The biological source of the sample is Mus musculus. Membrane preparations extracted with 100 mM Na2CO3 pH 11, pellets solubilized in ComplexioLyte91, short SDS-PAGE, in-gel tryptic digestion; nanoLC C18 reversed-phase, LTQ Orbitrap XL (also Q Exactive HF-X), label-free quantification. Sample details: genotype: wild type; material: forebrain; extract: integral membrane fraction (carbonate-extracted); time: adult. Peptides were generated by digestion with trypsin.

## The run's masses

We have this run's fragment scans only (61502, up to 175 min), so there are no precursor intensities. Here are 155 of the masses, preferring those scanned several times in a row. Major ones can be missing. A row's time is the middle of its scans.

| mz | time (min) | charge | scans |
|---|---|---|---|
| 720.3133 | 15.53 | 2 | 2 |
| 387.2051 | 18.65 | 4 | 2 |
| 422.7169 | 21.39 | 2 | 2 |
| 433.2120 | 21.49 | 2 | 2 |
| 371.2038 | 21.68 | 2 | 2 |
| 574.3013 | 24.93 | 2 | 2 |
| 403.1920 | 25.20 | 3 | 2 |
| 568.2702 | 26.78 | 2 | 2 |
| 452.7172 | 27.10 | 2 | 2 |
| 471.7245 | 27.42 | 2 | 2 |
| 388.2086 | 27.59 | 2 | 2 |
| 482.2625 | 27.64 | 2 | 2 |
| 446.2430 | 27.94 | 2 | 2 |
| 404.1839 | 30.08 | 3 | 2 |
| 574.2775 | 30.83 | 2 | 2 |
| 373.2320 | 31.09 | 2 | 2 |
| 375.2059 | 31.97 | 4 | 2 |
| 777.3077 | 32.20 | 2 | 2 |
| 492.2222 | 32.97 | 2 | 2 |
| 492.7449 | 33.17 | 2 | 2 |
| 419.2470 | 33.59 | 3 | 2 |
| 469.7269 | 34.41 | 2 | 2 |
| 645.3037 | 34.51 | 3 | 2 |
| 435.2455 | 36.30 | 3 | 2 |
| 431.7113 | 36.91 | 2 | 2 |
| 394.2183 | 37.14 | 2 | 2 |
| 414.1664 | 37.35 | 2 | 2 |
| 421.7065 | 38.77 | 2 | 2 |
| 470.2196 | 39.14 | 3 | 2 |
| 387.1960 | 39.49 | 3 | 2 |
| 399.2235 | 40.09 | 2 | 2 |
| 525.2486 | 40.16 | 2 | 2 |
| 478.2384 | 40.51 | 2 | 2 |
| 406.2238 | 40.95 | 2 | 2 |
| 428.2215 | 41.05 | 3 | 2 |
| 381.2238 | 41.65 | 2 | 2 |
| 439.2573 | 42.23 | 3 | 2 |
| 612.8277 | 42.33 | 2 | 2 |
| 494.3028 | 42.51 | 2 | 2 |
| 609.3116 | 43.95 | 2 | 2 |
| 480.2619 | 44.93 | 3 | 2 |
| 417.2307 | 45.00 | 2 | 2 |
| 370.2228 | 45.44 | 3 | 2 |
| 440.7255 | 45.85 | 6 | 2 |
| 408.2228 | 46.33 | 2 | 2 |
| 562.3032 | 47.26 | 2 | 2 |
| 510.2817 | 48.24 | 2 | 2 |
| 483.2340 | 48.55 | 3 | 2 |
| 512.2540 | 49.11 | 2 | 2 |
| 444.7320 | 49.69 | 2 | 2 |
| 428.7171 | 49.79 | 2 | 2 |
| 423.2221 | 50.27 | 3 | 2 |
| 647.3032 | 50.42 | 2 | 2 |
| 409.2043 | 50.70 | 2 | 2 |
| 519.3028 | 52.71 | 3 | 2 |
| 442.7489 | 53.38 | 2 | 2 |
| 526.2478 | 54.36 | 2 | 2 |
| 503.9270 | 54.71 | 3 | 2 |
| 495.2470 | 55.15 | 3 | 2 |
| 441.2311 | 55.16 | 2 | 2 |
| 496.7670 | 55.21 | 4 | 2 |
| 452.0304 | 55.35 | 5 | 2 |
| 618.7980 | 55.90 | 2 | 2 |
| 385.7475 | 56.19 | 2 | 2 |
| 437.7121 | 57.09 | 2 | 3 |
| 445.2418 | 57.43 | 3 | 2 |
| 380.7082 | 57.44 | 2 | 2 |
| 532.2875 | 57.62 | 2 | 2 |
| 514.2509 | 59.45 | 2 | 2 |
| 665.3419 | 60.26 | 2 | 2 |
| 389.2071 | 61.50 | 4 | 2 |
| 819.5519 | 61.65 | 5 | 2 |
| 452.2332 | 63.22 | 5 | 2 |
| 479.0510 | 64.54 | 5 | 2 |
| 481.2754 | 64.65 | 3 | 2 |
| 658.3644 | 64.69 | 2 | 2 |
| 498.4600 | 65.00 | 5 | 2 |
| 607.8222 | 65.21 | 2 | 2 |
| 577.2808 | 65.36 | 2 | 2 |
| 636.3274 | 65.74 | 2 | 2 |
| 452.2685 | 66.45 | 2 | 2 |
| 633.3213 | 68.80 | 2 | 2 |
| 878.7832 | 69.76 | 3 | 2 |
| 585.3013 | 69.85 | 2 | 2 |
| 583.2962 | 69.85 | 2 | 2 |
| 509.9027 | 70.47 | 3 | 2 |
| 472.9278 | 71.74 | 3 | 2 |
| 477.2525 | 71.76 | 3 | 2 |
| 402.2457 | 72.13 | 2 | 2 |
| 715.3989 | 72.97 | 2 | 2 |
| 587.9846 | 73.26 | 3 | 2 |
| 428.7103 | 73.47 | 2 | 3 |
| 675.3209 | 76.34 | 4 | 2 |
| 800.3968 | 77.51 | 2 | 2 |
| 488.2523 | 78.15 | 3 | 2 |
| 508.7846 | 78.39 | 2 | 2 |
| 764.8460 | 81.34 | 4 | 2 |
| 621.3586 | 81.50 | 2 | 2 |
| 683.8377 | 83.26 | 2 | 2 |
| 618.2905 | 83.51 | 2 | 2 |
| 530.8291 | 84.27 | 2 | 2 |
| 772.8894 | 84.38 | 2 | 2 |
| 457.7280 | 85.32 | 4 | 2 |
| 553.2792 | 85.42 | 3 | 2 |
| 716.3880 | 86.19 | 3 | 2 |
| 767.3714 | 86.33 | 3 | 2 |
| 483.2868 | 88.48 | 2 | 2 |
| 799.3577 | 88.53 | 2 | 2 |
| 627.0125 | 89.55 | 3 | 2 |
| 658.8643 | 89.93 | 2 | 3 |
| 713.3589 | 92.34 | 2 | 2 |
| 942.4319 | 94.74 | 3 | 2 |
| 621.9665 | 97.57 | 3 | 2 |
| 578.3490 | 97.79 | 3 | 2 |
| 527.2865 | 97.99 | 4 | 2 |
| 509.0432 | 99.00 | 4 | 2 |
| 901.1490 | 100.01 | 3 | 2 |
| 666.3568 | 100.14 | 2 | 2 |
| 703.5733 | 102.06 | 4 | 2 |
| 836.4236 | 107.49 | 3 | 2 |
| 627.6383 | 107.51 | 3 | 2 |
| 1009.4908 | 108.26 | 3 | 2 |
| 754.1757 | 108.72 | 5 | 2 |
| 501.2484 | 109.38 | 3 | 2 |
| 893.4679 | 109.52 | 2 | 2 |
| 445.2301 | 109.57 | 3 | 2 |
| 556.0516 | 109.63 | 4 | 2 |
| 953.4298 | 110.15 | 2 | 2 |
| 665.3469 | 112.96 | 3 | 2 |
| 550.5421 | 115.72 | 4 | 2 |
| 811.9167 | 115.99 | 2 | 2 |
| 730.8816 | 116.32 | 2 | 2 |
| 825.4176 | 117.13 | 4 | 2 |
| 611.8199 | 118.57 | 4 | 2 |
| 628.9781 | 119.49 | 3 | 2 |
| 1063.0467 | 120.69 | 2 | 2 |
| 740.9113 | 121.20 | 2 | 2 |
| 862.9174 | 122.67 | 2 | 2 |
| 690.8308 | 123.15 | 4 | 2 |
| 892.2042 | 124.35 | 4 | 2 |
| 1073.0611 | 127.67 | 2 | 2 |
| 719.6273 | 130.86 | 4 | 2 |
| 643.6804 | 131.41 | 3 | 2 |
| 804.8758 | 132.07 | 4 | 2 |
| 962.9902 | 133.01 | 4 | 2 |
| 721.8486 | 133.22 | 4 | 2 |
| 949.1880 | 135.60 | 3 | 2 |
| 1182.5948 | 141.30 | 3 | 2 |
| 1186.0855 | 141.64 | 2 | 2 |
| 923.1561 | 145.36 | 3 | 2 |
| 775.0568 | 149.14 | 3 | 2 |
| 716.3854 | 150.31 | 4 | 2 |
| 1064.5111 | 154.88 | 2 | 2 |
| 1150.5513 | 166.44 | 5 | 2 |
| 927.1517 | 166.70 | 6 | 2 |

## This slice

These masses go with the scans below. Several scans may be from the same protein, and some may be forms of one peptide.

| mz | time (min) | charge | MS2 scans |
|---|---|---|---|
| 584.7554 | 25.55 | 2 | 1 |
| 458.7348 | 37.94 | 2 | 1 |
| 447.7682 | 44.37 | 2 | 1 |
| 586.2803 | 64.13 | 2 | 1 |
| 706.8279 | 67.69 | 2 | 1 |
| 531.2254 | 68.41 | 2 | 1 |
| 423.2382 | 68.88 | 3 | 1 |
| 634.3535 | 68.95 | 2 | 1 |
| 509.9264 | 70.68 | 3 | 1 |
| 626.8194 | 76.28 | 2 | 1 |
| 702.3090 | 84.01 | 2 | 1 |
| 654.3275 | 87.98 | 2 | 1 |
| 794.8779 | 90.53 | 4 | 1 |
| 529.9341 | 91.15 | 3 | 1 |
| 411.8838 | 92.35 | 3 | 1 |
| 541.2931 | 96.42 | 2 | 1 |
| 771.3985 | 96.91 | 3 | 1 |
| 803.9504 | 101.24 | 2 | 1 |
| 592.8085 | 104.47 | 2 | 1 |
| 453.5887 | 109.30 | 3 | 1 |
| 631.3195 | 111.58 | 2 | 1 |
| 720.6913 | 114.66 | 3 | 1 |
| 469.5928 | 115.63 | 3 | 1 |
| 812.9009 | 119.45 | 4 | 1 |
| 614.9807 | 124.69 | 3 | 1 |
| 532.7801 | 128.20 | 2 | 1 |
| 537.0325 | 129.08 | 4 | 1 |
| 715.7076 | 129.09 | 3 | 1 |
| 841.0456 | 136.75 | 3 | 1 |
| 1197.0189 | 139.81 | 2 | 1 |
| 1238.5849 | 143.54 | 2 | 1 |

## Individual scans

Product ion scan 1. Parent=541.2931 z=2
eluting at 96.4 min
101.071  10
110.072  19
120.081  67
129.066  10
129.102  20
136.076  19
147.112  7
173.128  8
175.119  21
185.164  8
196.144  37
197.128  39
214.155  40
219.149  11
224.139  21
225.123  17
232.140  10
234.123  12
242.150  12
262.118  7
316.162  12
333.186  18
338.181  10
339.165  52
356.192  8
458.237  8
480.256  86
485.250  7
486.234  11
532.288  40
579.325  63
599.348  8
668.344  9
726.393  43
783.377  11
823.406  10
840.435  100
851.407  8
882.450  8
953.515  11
Suggested sequence: QLNFVFTGR (firm, 99%)
Source protein: Phospholipid-transporting ATPase IA (Atp8a1, P70704)
Interpreted peaks: 840.435 [y7], 480.256 [y4], 120.081 [imm(F)], 579.325 [y5], 339.165 [b3-NH3], 726.393 [y6], 214.155 [a2], 532.288 [parent-H2O++], 175.119 [y1], 224.139 [b2-H2O], 333.186 [y3], 225.123 [b2-NH3], 316.162 [y3-NH3], 242.150 [b2], 234.123 [internal NF-CO], 953.515 [y8], 486.234 [b4-NH3], 823.406 [y7-NH3], 232.140 [y2], 101.071 [a1], 338.181 [b3-H2O], 356.192 [b3], 485.250 [b4-H2O], 262.118 [internal NF]

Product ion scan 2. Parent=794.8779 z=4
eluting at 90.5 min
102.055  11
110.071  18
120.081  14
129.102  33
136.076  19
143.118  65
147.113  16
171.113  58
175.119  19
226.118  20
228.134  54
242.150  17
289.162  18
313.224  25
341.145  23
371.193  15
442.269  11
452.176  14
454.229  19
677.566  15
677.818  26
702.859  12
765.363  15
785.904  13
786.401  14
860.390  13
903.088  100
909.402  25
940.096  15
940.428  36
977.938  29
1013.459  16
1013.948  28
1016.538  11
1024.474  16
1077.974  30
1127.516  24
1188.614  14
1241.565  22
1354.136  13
Suggested sequence: VAGLEPQDLVEAHGTFYTSHC[Carbamidomethyl]VNTSC[Carbamidomethyl]RK (good, 90%)
Source protein: NAD-dependent protein deacetylase sirtuin-2 (Sirt2, Q8VDQ8)
Interpreted peaks: 903.088 [y23+++], 143.118 [a2], 171.113 [b2], 228.134 [b3], 129.102 [y1-H2O], 1077.974 [y18++], 977.938 [y16++], 909.402 [y15++], 1127.516 [y19++], 341.145 [internal PQD], 1241.565 [y21++], 226.118 [internal PQ], 136.076 [imm(Y)], 454.229 [internal PQDL], 110.071 [imm(H)], 242.150 [internal AGL], 1024.474 [y8], 147.113 [y1], 1013.459 [y17++], 765.363 [y6], 371.193 [internal AGLE], 120.081 [imm(F)], 1354.136 [y23++], 102.055 [imm(E)]

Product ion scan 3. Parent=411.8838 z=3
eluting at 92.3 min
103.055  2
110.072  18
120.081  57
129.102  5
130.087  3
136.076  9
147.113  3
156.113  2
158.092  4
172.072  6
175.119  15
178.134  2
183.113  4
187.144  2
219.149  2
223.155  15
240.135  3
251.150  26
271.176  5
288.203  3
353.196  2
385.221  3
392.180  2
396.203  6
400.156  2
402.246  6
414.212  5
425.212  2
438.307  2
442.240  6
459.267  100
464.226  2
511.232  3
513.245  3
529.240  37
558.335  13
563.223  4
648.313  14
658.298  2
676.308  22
Suggested sequence: HLYDFVGNIR (firm, 99%)
Source protein: Phospholipid-transporting ATPase IA (Atp8a1, P70704)
Interpreted peaks: 459.267 [y4], 120.081 [imm(F)], 529.240 [b4], 251.150 [b2], 676.308 [b5], 110.072 [imm(H)], 223.155 [a2], 175.119 [y1], 648.313 [a5], 558.335 [y5], 136.076 [imm(Y)], 402.246 [y3], 172.072 [internal GN], 442.240 [y4-NH3], 396.203 [b3-H2O], 414.212 [b3], 271.176 [y2-NH3], 158.092 [y1-NH3], 288.203 [y2], 385.221 [y3-NH3], 511.232 [b4-H2O], 392.180 [internal LYD], 658.298 [b5-H2O]

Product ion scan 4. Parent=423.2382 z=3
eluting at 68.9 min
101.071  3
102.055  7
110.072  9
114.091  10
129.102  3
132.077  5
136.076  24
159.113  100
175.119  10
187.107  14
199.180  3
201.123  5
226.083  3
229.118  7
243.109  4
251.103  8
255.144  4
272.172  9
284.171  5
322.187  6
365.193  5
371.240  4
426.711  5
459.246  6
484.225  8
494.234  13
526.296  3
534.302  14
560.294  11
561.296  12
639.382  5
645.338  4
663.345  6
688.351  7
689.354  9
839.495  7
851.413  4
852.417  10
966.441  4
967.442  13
Suggested sequence: SVNQSLLELHK (firm, 99%)
Source protein: Ferritin heavy chain (Fth1, P09528)
Interpreted peaks: 159.113 [a2], 187.107 [b2], 561.296 [b10++], 110.072 [imm(H)], 102.055 [imm(E)], 839.495 [y7], 284.171 [y2], 201.123 [internal SL], 639.382 [y5], 243.109 [internal NQ], 129.102 [y1-H2O], 101.071 [imm(Q)], 526.296 [y4]
Likely interfering peptide: SVIDYQTHFR, 3+, precursor 422.55. Ions: 175.119 [y1], 322.187 [y2], 459.246 [y3], 560.294 [y4], 688.351 [y5], 851.413 [y6], 966.441 [y7]

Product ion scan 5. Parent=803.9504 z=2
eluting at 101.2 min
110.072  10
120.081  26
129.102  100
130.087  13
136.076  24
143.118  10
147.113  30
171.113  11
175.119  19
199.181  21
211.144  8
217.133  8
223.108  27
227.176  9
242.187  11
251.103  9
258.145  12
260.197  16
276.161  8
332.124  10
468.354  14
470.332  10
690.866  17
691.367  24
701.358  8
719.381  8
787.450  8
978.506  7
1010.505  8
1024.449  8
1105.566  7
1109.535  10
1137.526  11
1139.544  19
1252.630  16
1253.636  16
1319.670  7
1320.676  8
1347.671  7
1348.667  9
Suggested sequence: LLKLEESYELIEK (firm, 99%)
Source protein: Phospholipid-transporting ATPase IA (Atp8a1, P70704)
Interpreted peaks: 129.102 [y1-H2O], 147.113 [y1], 691.367 [y11++ iso1], 136.076 [imm(Y)], 199.181 [a2], 1139.544 [y9], 690.866 [y11++], 1253.636 [y10 iso1], 1252.630 [y10], 468.354 [b4], 130.087 [y1-NH3], 258.145 [y2-H2O], 227.176 [b2], 1010.505 [y8]

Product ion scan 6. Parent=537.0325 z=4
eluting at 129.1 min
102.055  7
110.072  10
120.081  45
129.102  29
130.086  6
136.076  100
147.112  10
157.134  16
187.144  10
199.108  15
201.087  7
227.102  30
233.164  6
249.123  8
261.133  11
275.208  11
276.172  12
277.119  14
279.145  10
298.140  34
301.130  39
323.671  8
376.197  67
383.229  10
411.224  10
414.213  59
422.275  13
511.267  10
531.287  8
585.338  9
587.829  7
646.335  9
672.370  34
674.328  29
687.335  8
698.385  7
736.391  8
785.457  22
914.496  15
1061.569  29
Suggested sequence: YHLPYPEAIFEISYFKK (firm, 99%)
Source protein: NAD-dependent protein deacetylase sirtuin-2 (Sirt2, Q8VDQ8)
Interpreted peaks: 136.076 [imm(Y)], 414.213 [b3], 120.081 [imm(F)], 301.130 [b2], 672.370 [y5], 298.140 [internal PEA], 227.102 [internal PE], 674.328 [b5], 1061.569 [y8], 129.102 [y1-H2O], 785.457 [y6], 199.108 [internal PE-CO], 914.496 [y7], 277.119 [internal FE], 422.275 [y3], 276.172 [internal FK], 275.208 [y2], 147.112 [y1], 511.267 [b4], 411.224 [internal PEAI], 110.072 [imm(H)], 585.338 [y4], 646.335 [a5], 249.123 [internal FE-CO], 736.391 [y12++], 531.287 [y8++], 687.335 [internal PEAIFE], 587.829 [y9++], 102.055 [imm(E)], 201.087 [internal EA], 130.086 [y1-NH3]

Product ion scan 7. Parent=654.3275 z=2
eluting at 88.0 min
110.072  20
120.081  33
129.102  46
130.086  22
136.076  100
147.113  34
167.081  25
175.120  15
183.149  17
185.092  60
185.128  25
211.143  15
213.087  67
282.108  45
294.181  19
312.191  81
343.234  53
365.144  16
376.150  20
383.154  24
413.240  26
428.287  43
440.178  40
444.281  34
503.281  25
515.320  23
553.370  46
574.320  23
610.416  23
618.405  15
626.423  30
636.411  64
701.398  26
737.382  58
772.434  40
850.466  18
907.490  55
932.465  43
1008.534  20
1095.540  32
Suggested sequence: [Formyl]-SPSTGLYANLEK (fair, 70%); or SPS[Formyl]TGLYANLEK (speculative, 10%); or S[Formyl]PSTGLYANLEK (speculative, 5%)
Positional isomers that this scan does not fully resolve.
Source protein: NAD-dependent protein deacetylase sirtuin-2 (Sirt2, Q8VDQ8)
Interpreted peaks (top candidate): 136.076 [imm(Y)], 213.087 [b2], 185.092 [a2], 737.382 [y6], 907.490 [y8], 129.102 [y1-H2O], 282.108 [b3-H2O], 440.178 [b5-H2O], 147.113 [y1], 503.281 [y4], 383.154 [b4-H2O], 574.320 [y5], 130.086 [y1-NH3], 1008.534 [y9], 850.466 [y7]

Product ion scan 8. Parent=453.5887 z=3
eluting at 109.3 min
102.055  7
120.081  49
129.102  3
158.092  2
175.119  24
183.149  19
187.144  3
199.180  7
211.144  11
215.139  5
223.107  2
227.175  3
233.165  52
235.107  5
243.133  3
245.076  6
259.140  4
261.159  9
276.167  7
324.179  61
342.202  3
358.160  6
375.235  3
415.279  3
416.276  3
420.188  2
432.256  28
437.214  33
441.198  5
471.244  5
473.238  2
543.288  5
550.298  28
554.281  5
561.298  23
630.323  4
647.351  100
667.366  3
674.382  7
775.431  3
Suggested sequence: LLDELTLEGVTR (firm, 99%)
Source protein: NAD-dependent protein deacetylase sirtuin-2 (Sirt2, Q8VDQ8)
Interpreted peaks: 432.256 [y4], 175.119 [y1], 561.298 [y5], 199.180 [a2], 102.055 [imm(E)], 276.167 [y2], 674.382 [y6], 358.160 [internal LDE], 471.244 [b4], 543.288 [y5-H2O], 259.140 [y2-NH3], 227.175 [b2], 775.431 [y7], 667.366 [b6-H2O], 342.202 [b3], 375.235 [y3], 158.092 [y1-NH3]

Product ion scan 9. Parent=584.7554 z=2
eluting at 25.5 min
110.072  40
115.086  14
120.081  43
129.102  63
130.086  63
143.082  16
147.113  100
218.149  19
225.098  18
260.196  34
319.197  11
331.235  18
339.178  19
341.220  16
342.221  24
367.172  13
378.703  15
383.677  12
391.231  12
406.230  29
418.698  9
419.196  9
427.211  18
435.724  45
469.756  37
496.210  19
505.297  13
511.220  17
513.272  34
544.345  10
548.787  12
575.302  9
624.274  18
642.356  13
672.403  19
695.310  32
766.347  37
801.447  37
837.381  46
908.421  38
Suggested sequence: FC[Trioxidation]NNHVSTAK (good, 90%)
Source protein: Phospholipid-transporting ATPase IA (Atp8a1, P70704)
Interpreted peaks: 147.113 [y1], 129.102 [y1-H2O], 130.086 [y1-NH3], 435.724 [y8++], 120.081 [imm(F)], 110.072 [imm(H)], 406.230 [y4], 218.149 [y2], 427.211 [y8-NH3++], 511.220 [y9++], 378.703 [y7++], 505.297 [y5], 642.356 [y6], 319.197 [y3]

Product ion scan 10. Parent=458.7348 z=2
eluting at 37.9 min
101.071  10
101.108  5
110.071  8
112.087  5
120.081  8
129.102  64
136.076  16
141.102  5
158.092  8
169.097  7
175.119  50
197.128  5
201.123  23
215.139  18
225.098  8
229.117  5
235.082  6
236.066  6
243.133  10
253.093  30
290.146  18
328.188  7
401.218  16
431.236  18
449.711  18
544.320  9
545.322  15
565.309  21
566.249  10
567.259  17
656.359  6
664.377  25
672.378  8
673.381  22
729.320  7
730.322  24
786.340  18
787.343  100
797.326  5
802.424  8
Suggested sequence: N[Deamidated]HVNLYR (firm, 99%)
Source protein: Phospholipid-transporting ATPase IA (Atp8a1, P70704)
Interpreted peaks: 175.119 [y1], 253.093 [b2], 664.377 [y5], 565.309 [y4], 290.146 [b5++], 136.076 [imm(Y)], 401.218 [y6++], 110.071 [imm(H)], 158.092 [y1-NH3], 225.098 [a2], 235.082 [b2-H2O], 236.066 [b2-NH3], 112.087 [imm(R-NH3)]

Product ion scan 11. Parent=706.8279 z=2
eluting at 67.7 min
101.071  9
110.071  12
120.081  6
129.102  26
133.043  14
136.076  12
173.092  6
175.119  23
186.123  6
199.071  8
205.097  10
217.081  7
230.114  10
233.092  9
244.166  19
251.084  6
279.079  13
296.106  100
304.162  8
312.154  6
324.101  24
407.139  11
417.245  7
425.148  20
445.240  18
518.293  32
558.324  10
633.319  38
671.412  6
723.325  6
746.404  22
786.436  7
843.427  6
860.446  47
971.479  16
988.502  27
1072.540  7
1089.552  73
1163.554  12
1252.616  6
Suggested sequence: C[Carbamidomethyl]YTQNIDTLER (firm, 99%)
Source protein: NAD-dependent protein deacetylase sirtuin-2 (Sirt2, Q8VDQ8)
Interpreted peaks: 296.106 [a2], 1089.552 [y9], 860.446 [y7], 633.319 [y5], 518.293 [y4], 988.502 [y8], 324.101 [b2], 175.119 [y1], 746.404 [y6], 425.148 [b3], 971.479 [y8-NH3], 133.043 [a1], 136.076 [imm(Y)], 407.139 [b3-H2O], 230.114 [internal TQ], 101.071 [imm(Q)], 199.071 [internal DT-H2O], 304.162 [y2], 417.245 [y3], 217.081 [internal DT], 1252.616 [y10], 843.427 [y7-NH3]

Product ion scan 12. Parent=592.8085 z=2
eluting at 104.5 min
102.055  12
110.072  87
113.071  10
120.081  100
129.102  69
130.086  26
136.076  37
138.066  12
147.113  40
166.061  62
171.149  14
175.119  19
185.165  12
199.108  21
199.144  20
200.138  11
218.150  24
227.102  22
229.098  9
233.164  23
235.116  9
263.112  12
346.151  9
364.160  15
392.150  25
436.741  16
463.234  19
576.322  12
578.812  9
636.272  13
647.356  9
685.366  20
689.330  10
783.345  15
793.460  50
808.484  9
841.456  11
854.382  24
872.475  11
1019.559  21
Suggested sequence: [Formyl]-HPEPFFALAK (good, 90%)
Source protein: NAD-dependent protein deacetylase sirtuin-2 (Sirt2, Q8VDQ8)
Interpreted peaks: 120.081 [imm(F)], 110.072 [imm(H)], 129.102 [y1-H2O], 166.061 [b1], 793.460 [y7], 147.113 [y1], 130.086 [y1-NH3], 218.150 [y2], 854.382 [b7], 227.102 [internal PE], 1019.559 [y9], 199.108 [internal PE-CO], 463.234 [internal PFFA], 364.160 [a3], 783.345 [b6], 636.272 [b5], 102.055 [imm(E)], 263.112 [b2], 138.066 [a1], 200.138 [y2-H2O], 689.330 [internal PEPFFA], 647.356 [internal PFFALA], 235.116 [a2]

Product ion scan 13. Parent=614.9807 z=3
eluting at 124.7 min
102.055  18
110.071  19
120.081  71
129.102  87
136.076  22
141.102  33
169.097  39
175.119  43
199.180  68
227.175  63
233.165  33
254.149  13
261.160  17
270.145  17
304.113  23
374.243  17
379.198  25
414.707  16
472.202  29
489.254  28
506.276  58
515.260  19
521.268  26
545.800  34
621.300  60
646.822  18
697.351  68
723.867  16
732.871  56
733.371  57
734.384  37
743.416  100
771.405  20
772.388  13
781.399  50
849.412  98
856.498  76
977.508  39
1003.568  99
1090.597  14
Suggested sequence: [Gln->pyro-Glu]-QGLPATSDIKDIDSLMR (firm, 99%)
Source protein: Phospholipid-transporting ATPase IA (Atp8a1, P70704)
Interpreted peaks: 849.412 [y7], 697.351 [y12++], 621.300 [y5], 506.276 [y4], 733.371 [y13++ iso1], 732.871 [y13++], 781.399 [y14++], 175.119 [y1], 977.508 [y8], 169.097 [internal PA], 734.384 [y6], 545.800 [y9++], 141.102 [internal PA-CO], 472.202 [internal PATSD], 489.254 [y8++], 521.268 [y14+++], 379.198 [b4], 304.113 [internal TSD], 646.822 [y11++], 270.145 [internal PAT], 723.867 [y13-H2O++], 1090.597 [y9], 772.388 [y14-H2O++], 254.149 [a3]
Likely interfering peptide: LLFLNNNLLR, 2+, precursor 615.37. Ions: 227.175 [b2], 374.243 [b3], 743.416 [y6], 856.498 [y7], 1003.568 [y8]

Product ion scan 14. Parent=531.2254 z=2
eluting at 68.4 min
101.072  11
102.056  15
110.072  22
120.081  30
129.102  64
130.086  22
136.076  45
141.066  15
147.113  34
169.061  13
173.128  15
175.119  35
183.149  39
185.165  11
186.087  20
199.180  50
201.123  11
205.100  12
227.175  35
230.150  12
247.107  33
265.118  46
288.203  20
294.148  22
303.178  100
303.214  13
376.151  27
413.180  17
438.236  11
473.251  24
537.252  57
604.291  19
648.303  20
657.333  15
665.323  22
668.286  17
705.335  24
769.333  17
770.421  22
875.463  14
Suggested sequence: EYTMGWM[Oxidation]K (firm, 99%)
Source protein: NAD-dependent protein deacetylase sirtuin-2 (Sirt2, Q8VDQ8)
Interpreted peaks: 129.102 [y1-H2O], 537.252 [y4], 265.118 [a2], 136.076 [imm(Y)], 147.113 [y1], 376.151 [b3-H2O], 473.251 [y4-CH4SO], 705.335 [y6-CH4SO], 294.148 [y2], 130.086 [y1-NH3], 604.291 [y5-CH4SO], 769.333 [y6], 668.286 [y5], 102.056 [a1], 230.150 [y2-CH4SO]

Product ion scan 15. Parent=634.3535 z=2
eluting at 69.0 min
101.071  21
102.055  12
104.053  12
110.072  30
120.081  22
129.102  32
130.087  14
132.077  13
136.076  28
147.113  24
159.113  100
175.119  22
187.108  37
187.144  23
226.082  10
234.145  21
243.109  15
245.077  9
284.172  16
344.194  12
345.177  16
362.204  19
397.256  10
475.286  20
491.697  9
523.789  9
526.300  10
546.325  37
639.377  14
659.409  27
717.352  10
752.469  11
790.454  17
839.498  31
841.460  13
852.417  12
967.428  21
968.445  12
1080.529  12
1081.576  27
The same neutral mass as scan 4, at another charge and at about the same time. The peaks in common include that scan's b2, y2, y4, y5 and y7.
Suggested sequence: SVNQSLLELHK (firm, 99%)
Source protein: Ferritin heavy chain (Fth1, P09528)
Interpreted peaks: 159.113 [a2], 187.108 [b2], 129.102 [y1-H2O], 839.498 [y7], 110.072 [imm(H)], 147.113 [y1], 101.071 [imm(Q)], 284.172 [y2], 130.087 [y1-NH3], 639.377 [y5], 102.055 [imm(E)], 752.469 [y6], 397.256 [y3], 526.300 [y4]

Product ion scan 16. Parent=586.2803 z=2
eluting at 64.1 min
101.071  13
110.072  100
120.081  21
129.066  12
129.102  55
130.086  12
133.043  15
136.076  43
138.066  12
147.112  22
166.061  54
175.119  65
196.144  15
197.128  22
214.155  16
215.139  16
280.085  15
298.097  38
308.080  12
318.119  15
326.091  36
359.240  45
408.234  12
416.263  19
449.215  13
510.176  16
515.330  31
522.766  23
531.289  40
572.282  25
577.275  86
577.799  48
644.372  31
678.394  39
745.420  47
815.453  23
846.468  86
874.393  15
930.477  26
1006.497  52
Suggested sequence: [Formyl]-HC[Carbamidomethyl]TTLGDALR (good, 90%)
Source protein: Phospholipid-transporting ATPase IA (Atp8a1, P70704)
Interpreted peaks: 110.072 [imm(H)], 846.468 [y8], 577.275 [parent-H2O++], 175.119 [y1], 166.061 [b1], 1006.497 [y9], 745.420 [y7], 359.240 [y3], 531.289 [y5], 298.097 [a2], 326.091 [b2], 644.372 [y6], 197.128 [internal TL-H2O], 215.139 [internal TL], 510.176 [b4-H2O], 133.043 [imm(C(cam))], 138.066 [a1], 308.080 [b2-H2O]

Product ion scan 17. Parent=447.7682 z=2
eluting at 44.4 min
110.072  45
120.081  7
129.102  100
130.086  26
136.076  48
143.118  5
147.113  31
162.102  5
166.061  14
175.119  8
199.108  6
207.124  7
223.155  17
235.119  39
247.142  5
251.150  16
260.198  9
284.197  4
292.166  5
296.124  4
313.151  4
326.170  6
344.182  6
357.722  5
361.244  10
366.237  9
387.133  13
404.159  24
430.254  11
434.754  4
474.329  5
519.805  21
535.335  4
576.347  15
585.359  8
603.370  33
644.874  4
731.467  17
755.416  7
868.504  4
Suggested sequence: YKEITLK (firm, 99%)
Source protein: Phospholipid-transporting ATPase IA (Atp8a1, P70704)
Interpreted peaks: 129.102 [y1-H2O], 136.076 [imm(Y)], 603.370 [y5], 147.113 [y1], 130.086 [y1-NH3], 731.467 [y6], 361.244 [y3], 260.198 [y2], 366.237 [y6++], 585.359 [y5-H2O], 344.182 [internal EIT], 326.170 [internal EIT-H2O], 292.166 [b2], 474.329 [y4], 357.722 [y6-NH3++]

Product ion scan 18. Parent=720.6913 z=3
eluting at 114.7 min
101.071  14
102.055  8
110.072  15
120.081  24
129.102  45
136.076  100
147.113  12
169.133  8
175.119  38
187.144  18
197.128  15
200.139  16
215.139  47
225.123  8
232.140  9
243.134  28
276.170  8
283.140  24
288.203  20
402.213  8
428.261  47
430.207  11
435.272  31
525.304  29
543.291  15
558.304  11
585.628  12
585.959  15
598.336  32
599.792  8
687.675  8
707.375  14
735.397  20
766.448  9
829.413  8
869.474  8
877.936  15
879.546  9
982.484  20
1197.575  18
Suggested sequence: ELYPGQFKPTIC[Trioxidation]HYFIR (good, 85%)
Source protein: NAD-dependent protein deacetylase sirtuin-2 (Sirt2, Q8VDQ8)
Interpreted peaks: 136.076 [imm(Y)], 215.139 [a2], 175.119 [y1], 598.336 [y4], 435.272 [y3], 243.134 [b2], 283.140 [internal PGQ], 120.081 [imm(F)], 735.397 [y5], 288.203 [y2], 1197.575 [y9], 585.959 [y14+++ iso1], 110.072 [imm(H)], 877.936 [y14++], 101.071 [imm(Q)], 585.628 [y14+++], 558.304 [internal PGQFK], 430.207 [internal PGQF], 102.055 [a1], 829.413 [y13++], 276.170 [internal FK], 225.123 [b2-H2O]

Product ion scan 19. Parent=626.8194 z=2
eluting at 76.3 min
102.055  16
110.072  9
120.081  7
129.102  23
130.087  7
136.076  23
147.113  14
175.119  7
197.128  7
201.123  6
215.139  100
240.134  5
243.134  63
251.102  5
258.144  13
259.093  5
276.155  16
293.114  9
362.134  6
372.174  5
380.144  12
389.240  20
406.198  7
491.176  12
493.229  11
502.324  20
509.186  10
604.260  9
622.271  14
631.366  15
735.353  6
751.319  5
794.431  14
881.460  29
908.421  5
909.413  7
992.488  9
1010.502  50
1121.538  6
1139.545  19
Against scan 5, the neutral mass is about 354.26 Da lighter. The peaks in common include scan 5's y1, y8 and y9.
Suggested sequence: LEESYELIEK (firm, 99%)
Source protein: Phospholipid-transporting ATPase IA (Atp8a1, P70704)
Interpreted peaks: 215.139 [a2], 243.134 [b2], 1010.502 [y8], 881.460 [y7], 136.076 [imm(Y)], 129.102 [y1-H2O], 502.324 [y4], 389.240 [y3], 1139.545 [y9], 276.155 [y2], 102.055 [imm(E)], 631.366 [y5], 622.271 [b5], 147.113 [y1], 794.431 [y6], 258.144 [y2-H2O], 380.144 [internal ESY], 493.229 [internal SYEL], 509.186 [internal EESY], 992.488 [y8-H2O], 604.260 [b5-H2O], 293.114 [internal YE], 406.198 [internal YEL], 130.087 [y1-NH3], 362.134 [internal ESY-H2O], 1121.538 [y9-H2O], 751.319 [b6], 372.174 [b3], 259.093 [internal EE], 251.102 [internal SY]

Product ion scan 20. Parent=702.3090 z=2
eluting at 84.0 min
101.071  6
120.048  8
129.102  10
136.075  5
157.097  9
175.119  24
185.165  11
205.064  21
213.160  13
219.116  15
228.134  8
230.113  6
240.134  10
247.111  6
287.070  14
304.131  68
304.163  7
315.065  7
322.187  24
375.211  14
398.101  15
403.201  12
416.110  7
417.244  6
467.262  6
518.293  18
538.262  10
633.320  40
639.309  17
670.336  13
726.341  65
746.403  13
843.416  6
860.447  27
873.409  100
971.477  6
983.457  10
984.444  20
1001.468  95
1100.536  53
Against scan 11, this peptide measures about 9.04 Da lighter. Recurring here: scan 11's y1, y2, y3, y4, y5, y6 and y7. Shifted by that mass: scan 11's b2 to 315.065, b3 to 416.110.
Suggested sequence: C[Trioxidation]YTQNIDTLER (good, 85%)
Source protein: NAD-dependent protein deacetylase sirtuin-2 (Sirt2, Q8VDQ8)
Interpreted peaks: 633.320 [y5], 860.447 [y7], 175.119 [y1], 518.293 [y4], 398.101 [b3-H2O], 287.070 [a2], 746.403 [y6], 416.110 [b3], 315.065 [b2], 304.163 [y2], 843.416 [y7-NH3], 971.477 [y8-NH3], 417.244 [y3], 101.071 [imm(Q)], 136.075 [imm(Y)]

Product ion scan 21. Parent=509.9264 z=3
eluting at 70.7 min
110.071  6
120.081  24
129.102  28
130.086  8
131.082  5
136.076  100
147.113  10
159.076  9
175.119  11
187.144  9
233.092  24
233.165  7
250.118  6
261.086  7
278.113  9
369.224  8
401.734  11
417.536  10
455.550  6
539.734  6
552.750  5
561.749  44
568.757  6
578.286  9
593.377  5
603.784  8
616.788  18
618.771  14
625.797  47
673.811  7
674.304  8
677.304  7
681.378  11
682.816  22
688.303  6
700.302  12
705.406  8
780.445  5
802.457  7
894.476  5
Suggested sequence: TGTLTC[Carbamidomethyl]NVMQFKK (good, 90%); or TGTLTC[Carbamidomethyl]NIMNFKK (speculative, 5%)
The evidence is split between these peptides.
Source protein: Phospholipid-transporting ATPase IA (Atp8a1, P70704)
Interpreted peaks (top candidate): 129.102 [y1-H2O], 120.081 [imm(F)], 682.816 [b12-NH3++], 681.378 [y5], 147.113 [y1], 578.286 [y9++], 159.076 [b2], 130.086 [y1-NH3], 131.082 [a2], 894.476 [y7], 780.445 [y6]

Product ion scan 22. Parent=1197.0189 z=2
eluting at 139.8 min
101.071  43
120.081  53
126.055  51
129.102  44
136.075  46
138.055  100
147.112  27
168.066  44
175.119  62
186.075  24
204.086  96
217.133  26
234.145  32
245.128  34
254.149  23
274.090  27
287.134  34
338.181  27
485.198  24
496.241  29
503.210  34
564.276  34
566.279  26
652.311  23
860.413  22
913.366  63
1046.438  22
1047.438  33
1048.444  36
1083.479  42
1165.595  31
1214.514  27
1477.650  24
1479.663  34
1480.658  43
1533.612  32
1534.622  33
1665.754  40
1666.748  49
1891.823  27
Suggested sequence: TGQTDPFLGMMMGLGGGMDFDSK (good, 90%)
Source protein: NAD-dependent protein deacetylase sirtuin-2 (Sirt2, Q8VDQ8)
Interpreted peaks: 913.366 [y9], 120.081 [imm(F)], 129.102 [y1-H2O], 1480.658 [b14], 101.071 [imm(Q)], 1083.479 [y11], 503.210 [b5], 287.134 [b3], 1534.622 [y15 iso1], 1533.612 [y15], 234.145 [y2], 496.241 [y4], 147.112 [y1], 1214.514 [y12], 485.198 [b5-H2O], 860.413 [b8]

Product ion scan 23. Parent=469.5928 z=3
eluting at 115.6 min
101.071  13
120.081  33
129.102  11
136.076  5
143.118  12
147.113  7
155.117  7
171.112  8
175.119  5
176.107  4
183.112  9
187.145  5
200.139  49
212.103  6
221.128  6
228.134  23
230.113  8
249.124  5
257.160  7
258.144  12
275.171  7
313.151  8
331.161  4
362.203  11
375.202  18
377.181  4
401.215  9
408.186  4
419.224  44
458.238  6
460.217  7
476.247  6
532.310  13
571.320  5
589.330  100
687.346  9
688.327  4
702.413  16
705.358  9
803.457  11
Suggested sequence: NLFTQTLGLGSQK (firm, 99%)
Source protein: NAD-dependent protein deacetylase sirtuin-2 (Sirt2, Q8VDQ8)
Interpreted peaks: 589.330 [y6], 200.139 [a2], 419.224 [y4], 120.081 [imm(F)], 228.134 [b2], 375.202 [b3], 702.413 [y7], 532.310 [y5], 101.071 [imm(Q)], 143.118 [internal LG-CO], 258.144 [y2-NH3], 129.102 [y1-H2O], 362.203 [y3], 803.457 [y8], 687.346 [b6-H2O], 705.358 [b6], 401.215 [y4-H2O], 230.113 [internal TQ], 313.151 [internal TQT-H2O], 171.112 [internal LG], 147.113 [y1], 275.171 [y2], 257.160 [y2-H2O], 212.103 [internal TQ-H2O], 221.128 [internal FT-CO], 476.247 [b4], 458.238 [b4-H2O], 571.320 [y6-H2O], 249.124 [internal FT], 688.327 [b6-NH3], 331.161 [internal TQT], 377.181 [internal FTQ]

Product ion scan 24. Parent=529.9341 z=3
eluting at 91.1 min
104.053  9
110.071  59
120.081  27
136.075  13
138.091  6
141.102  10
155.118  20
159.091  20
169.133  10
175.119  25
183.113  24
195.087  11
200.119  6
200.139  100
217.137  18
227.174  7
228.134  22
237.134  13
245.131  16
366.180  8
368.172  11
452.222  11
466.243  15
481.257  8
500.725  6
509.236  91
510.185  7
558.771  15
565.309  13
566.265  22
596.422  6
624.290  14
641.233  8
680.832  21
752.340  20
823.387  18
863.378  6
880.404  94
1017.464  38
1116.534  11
Suggested sequence: NLLMVHGAWNYNR (firm, 99%)
Source protein: Phospholipid-transporting ATPase IA (Atp8a1, P70704)
Interpreted peaks: 200.139 [a2], 880.404 [y7], 509.236 [y8++], 110.071 [imm(H)], 1017.464 [y8], 175.119 [y1], 566.265 [y4], 228.134 [b2], 680.832 [y11++], 752.340 [y5], 159.091 [imm(W)], 217.137 [internal LM-CO], 823.387 [y6], 245.131 [internal LM], 558.771 [y9++], 624.290 [y10++], 237.134 [internal VH], 136.075 [imm(Y)], 368.172 [internal MVH], 452.222 [y3], 1116.534 [y9], 195.087 [internal HG], 104.053 [imm(M)], 481.257 [internal LMVH], 227.174 [internal LL], 500.725 [y8-NH3++], 863.378 [y7-NH3]

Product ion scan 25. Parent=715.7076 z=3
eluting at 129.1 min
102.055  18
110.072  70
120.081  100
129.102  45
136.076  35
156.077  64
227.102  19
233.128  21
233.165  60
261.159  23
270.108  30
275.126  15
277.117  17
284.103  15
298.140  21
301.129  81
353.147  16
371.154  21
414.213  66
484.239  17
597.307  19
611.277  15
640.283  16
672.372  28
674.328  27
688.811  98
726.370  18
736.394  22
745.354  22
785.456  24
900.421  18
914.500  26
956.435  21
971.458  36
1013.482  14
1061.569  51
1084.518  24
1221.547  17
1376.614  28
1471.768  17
Same neutral mass as scan 6, in a different charge state and at about the same time. The peaks in common include that scan's b2, b3, b5, y5, y6, y7, y8 and y12++.
Suggested sequence: YHLPYPEAIFEISYFKK (firm, 99%)
Source protein: NAD-dependent protein deacetylase sirtuin-2 (Sirt2, Q8VDQ8)
Interpreted peaks: 120.081 [imm(F)], 301.129 [b2], 110.072 [imm(H)], 414.213 [b3], 233.165 [internal IF-CO], 1061.569 [y8], 129.102 [y1-H2O], 971.458 [b8], 136.076 [imm(Y)], 672.372 [y5], 674.328 [b5], 914.500 [y7], 785.456 [y6], 261.159 [internal IF], 736.394 [y12++], 298.140 [internal PEA], 227.102 [internal PE], 102.055 [imm(E)], 900.421 [b7], 1471.768 [y12], 277.117 [internal FE]

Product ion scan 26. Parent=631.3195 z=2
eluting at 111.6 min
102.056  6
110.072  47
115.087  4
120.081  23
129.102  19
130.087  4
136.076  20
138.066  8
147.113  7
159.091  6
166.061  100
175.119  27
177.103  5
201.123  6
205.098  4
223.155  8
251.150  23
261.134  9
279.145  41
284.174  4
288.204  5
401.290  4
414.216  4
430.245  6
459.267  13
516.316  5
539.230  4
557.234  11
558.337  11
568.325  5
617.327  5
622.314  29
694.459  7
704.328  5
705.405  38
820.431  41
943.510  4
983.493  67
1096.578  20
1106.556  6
Against scan 3, the neutral mass is about 27.99 Da heavier. The peaks in common include that scan's y1, y2, y4 and y5. Shifted by that mass: scan 3's b2 to 279.145, b4 to 557.234.
Suggested sequence: [Formyl]-HLYDFVGNIR (good, 90%)
Source protein: Phospholipid-transporting ATPase IA (Atp8a1, P70704)
Interpreted peaks: 166.061 [b1], 983.493 [y8], 110.072 [imm(H)], 279.145 [b2], 820.431 [y7], 705.405 [y6], 622.314 [parent-H2O++], 175.119 [y1], 251.150 [a2], 120.081 [imm(F)], 1096.578 [y9], 136.076 [imm(Y)], 459.267 [y4], 558.337 [y5], 557.234 [b4], 261.134 [b2-H2O], 138.066 [a1], 288.204 [y2], 539.230 [b4-H2O], 414.216 [a3]

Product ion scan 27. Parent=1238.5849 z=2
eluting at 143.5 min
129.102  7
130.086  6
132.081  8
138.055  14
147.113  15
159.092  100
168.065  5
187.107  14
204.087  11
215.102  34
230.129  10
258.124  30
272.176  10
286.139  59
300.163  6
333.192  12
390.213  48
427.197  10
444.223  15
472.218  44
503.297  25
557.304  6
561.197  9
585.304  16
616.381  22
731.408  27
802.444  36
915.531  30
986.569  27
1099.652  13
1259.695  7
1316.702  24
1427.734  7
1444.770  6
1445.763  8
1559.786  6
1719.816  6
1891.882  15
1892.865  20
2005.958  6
Suggested sequence: DVAWLGDC[Carbamidomethyl]DQGC[Carbamidomethyl]LALADLLGWK (firm, 99%)
Source protein: NAD-dependent protein deacetylase sirtuin-2 (Sirt2, Q8VDQ8)
Interpreted peaks: 159.092 [imm(W)], 286.139 [b3], 390.213 [y3], 472.218 [b4], 802.444 [y7], 215.102 [b2], 915.531 [y8], 258.124 [internal AW], 731.408 [y6], 986.569 [y9], 503.297 [y4], 1316.702 [y12], 616.381 [y5], 585.304 [b5], 147.113 [y1], 444.223 [a4], 1891.882 [y17], 187.107 [a2], 1099.652 [y10], 333.192 [y2], 230.129 [internal AW-CO], 1445.763 [y13 iso1], 129.102 [y1-H2O], 1427.734 [y13-NH3], 1444.770 [y13], 1719.816 [y15], 1559.786 [y14], 130.086 [y1-NH3], 557.304 [a5]

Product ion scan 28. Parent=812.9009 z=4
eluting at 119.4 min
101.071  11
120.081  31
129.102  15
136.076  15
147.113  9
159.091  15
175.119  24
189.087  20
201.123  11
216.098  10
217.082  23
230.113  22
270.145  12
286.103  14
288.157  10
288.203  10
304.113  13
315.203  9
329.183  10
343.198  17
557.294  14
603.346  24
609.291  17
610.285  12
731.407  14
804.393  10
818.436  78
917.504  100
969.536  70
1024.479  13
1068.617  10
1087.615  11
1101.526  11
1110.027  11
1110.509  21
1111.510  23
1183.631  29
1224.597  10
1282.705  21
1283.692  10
Suggested sequence: SESLQQNLLHGYAFSQDENGIVSQSEVIR (good, 90%)
Source protein: Phospholipid-transporting ATPase IA (Atp8a1, P70704)
Interpreted peaks: 917.504 [y8], 818.436 [y7], 120.081 [imm(F)], 603.346 [y5], 175.119 [y1], 217.082 [b2], 189.087 [a2], 136.076 [imm(Y)], 731.407 [y6], 286.103 [b3-H2O], 1024.479 [b18++], 304.113 [b3], 1110.027 [y20-NH3++], 101.071 [imm(Q)], 201.123 [internal SL], 1087.615 [y10], 288.203 [y2], 216.098 [internal SQ], 329.183 [internal SLQ]

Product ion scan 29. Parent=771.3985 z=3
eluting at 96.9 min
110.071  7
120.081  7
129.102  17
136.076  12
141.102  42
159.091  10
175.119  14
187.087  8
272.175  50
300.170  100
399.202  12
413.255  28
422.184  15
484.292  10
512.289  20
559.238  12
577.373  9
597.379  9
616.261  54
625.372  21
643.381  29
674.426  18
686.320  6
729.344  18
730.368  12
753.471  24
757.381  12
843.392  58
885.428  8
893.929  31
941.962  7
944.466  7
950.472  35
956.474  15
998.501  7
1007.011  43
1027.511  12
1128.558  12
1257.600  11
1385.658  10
Suggested sequence: IWILTGDKQETAINIGHSC[Carbamidomethyl]R (firm, 99%)
Source protein: Phospholipid-transporting ATPase IA (Atp8a1, P70704)
Interpreted peaks: 300.170 [b2], 843.392 [y7], 616.261 [y5], 272.175 [a2], 1007.011 [y18++], 950.472 [y17++], 893.929 [y16++], 413.255 [b3], 729.344 [y6], 422.184 [y3], 956.474 [y8], 175.119 [y1], 1027.511 [y9], 757.381 [y13++], 559.238 [y4], 1128.558 [y10], 1257.600 [y11], 159.091 [imm(W)], 1385.658 [y12], 941.962 [y17-NH3++], 998.501 [y18-NH3++], 110.071 [imm(H)]

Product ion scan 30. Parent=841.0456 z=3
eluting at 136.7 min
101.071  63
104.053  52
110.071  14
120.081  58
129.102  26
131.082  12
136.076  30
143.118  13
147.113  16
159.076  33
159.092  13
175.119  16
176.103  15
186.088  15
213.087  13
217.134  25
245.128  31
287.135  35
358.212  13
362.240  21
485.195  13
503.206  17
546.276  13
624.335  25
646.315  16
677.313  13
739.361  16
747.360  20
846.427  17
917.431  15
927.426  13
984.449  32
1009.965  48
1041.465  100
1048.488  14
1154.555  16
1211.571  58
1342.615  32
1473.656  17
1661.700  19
Relative to scan 22, the neutral mass is about 128.09 Da heavier. Recurring here: that scan's b3, b5 and y1. Moved by the same mass: that scan's y2 to 362.240 (y3 here), y4 to 624.335 (y5 here), y9 to 1041.465 (y10 here), y11 to 1211.571 (y12 here), y12 to 1342.615 (y13 here).
Suggested sequence: TGQTDPFLGMMMGLGGGMDFDSKK (firm, 99%)
Source protein: NAD-dependent protein deacetylase sirtuin-2 (Sirt2, Q8VDQ8)
Interpreted peaks: 1041.465 [y10], 101.071 [imm(Q)], 1211.571 [y12], 120.081 [imm(F)], 104.053 [imm(M)], 1009.965 [y19++], 287.135 [b3], 159.076 [b2], 1342.615 [y13], 984.449 [y9], 245.128 [internal PF], 129.102 [y1-H2O], 624.335 [y5], 217.134 [internal PF-CO], 362.240 [y3], 1661.700 [y16], 503.206 [b5], 1473.656 [y14], 147.113 [y1], 739.361 [y6], 1154.555 [y11], 917.431 [b9], 186.088 [internal GQ], 1048.488 [b10], 358.212 [internal PFL], 485.195 [b5-H2O], 546.276 [internal PFLGM], 677.313 [internal PFLGMM], 927.426 [y8], 213.087 [internal DP], 131.082 [a2]

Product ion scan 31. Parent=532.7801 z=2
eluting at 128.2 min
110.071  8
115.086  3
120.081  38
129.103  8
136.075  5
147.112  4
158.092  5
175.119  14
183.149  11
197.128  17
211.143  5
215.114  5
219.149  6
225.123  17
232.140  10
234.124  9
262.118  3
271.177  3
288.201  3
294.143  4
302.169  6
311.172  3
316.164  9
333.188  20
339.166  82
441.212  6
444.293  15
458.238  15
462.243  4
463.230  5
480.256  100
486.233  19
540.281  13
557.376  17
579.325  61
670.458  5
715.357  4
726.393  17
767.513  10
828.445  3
Relative to scan 1, the neutral mass is about 17.03 Da lighter. Shared peaks include that scan's y1, y2, y3, y4, y5 and y6. Shifted by that mass: that scan's b2 to 225.123, b3 to 339.166.
Suggested sequence: [Gln->pyro-Glu]-QLNFVFTGR (firm, 99%)
Source protein: Phospholipid-transporting ATPase IA (Atp8a1, P70704)
Interpreted peaks: 480.256 [y4], 339.166 [b3], 579.325 [y5], 120.081 [imm(F)], 333.188 [y3], 486.233 [b4], 197.128 [a2], 726.393 [y6], 225.123 [b2], 458.238 [a4], 175.119 [y1], 232.140 [y2], 234.124 [internal NF-CO], 316.164 [y3-NH3], 158.092 [y1-NH3], 215.114 [y2-NH3], 463.230 [y4-NH3], 462.243 [y4-H2O], 311.172 [a3], 262.118 [internal NF]

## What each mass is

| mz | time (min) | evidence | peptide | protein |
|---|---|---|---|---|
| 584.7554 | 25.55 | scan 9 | FC[Trioxidation]NNHVSTAK | Atp8a1 |
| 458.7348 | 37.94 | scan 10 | N[Deamidated]HVNLYR | Atp8a1 |
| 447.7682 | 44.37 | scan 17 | YKEITLK | Atp8a1 |
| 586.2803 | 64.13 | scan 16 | [Formyl]-HC[Carbamidomethyl]TTLGDALR | Atp8a1 |
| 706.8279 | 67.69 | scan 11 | C[Carbamidomethyl]YTQNIDTLER | Sirt2 |
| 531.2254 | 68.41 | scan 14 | EYTMGWM[Oxidation]K | Sirt2 |
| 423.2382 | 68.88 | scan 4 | SVNQSLLELHK | Fth1 |
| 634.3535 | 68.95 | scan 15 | SVNQSLLELHK | Fth1 |
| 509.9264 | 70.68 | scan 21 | TGTLTC[Carbamidomethyl]NVMQFKK | Atp8a1 |
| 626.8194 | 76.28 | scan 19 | LEESYELIEK | Atp8a1 |
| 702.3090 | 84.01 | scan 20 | C[Trioxidation]YTQNIDTLER | Sirt2 |
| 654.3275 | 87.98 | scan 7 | [Formyl]-SPSTGLYANLEK (site uncertain) | Sirt2 |
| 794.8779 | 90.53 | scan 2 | VAGLEPQDLVEAHGTFYTSHC[Carbamidomethyl]VNTSC[Carbamidomethyl]RK | Sirt2 |
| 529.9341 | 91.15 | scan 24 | NLLMVHGAWNYNR | Atp8a1 |
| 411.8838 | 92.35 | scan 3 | HLYDFVGNIR | Atp8a1 |
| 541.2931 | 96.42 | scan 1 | QLNFVFTGR | Atp8a1 |
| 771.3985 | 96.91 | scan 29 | IWILTGDKQETAINIGHSC[Carbamidomethyl]R | Atp8a1 |
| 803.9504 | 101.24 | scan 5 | LLKLEESYELIEK | Atp8a1 |
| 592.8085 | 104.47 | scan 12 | [Formyl]-HPEPFFALAK | Sirt2 |
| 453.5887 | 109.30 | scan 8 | LLDELTLEGVTR | Sirt2 |
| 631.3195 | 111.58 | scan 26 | [Formyl]-HLYDFVGNIR | Atp8a1 |
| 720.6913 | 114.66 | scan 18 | ELYPGQFKPTIC[Trioxidation]HYFIR | Sirt2 |
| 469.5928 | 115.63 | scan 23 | NLFTQTLGLGSQK | Sirt2 |
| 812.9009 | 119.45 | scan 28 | SESLQQNLLHGYAFSQDENGIVSQSEVIR | Atp8a1 |
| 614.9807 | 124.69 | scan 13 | [Gln->pyro-Glu]-QGLPATSDIKDIDSLMR | Atp8a1 |
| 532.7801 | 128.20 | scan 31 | [Gln->pyro-Glu]-QLNFVFTGR | Atp8a1 |
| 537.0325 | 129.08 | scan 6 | YHLPYPEAIFEISYFKK | Sirt2 |
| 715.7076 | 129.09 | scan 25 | YHLPYPEAIFEISYFKK | Sirt2 |
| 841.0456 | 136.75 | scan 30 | TGQTDPFLGMMMGLGGGMDFDSKK | Sirt2 |
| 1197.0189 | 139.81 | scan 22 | TGQTDPFLGMMMGLGGGMDFDSK | Sirt2 |
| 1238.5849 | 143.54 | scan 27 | DVAWLGDC[Carbamidomethyl]DQGC[Carbamidomethyl]LALADLLGWK | Sirt2 |

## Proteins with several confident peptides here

- Scans 1, 3, 5, 9, 10, 13, 16, 17, 19, 21, 24, 26, 28, 29 and 31: 13 peptides of Phospholipid-transporting ATPase IA (Atp8a1, P70704). These scans cover residues 49-58, 198-214, 227-236, 411-423, 517-525, 588-594, 637-649, 681-700, 726-735, 842-854 and 1117-1152 of its 1164 residues.
- Scans 2, 6, 7, 8, 11, 12, 14, 18, 20, 22, 23, 25, 27 and 30: 12 peptides of NAD-dependent protein deacetylase sirtuin-2 (Sirt2, Q8VDQ8). These scans cover residues 43-55, 58-69, 98-153, 164-210, 290-313 and 317-338 of its 389 residues.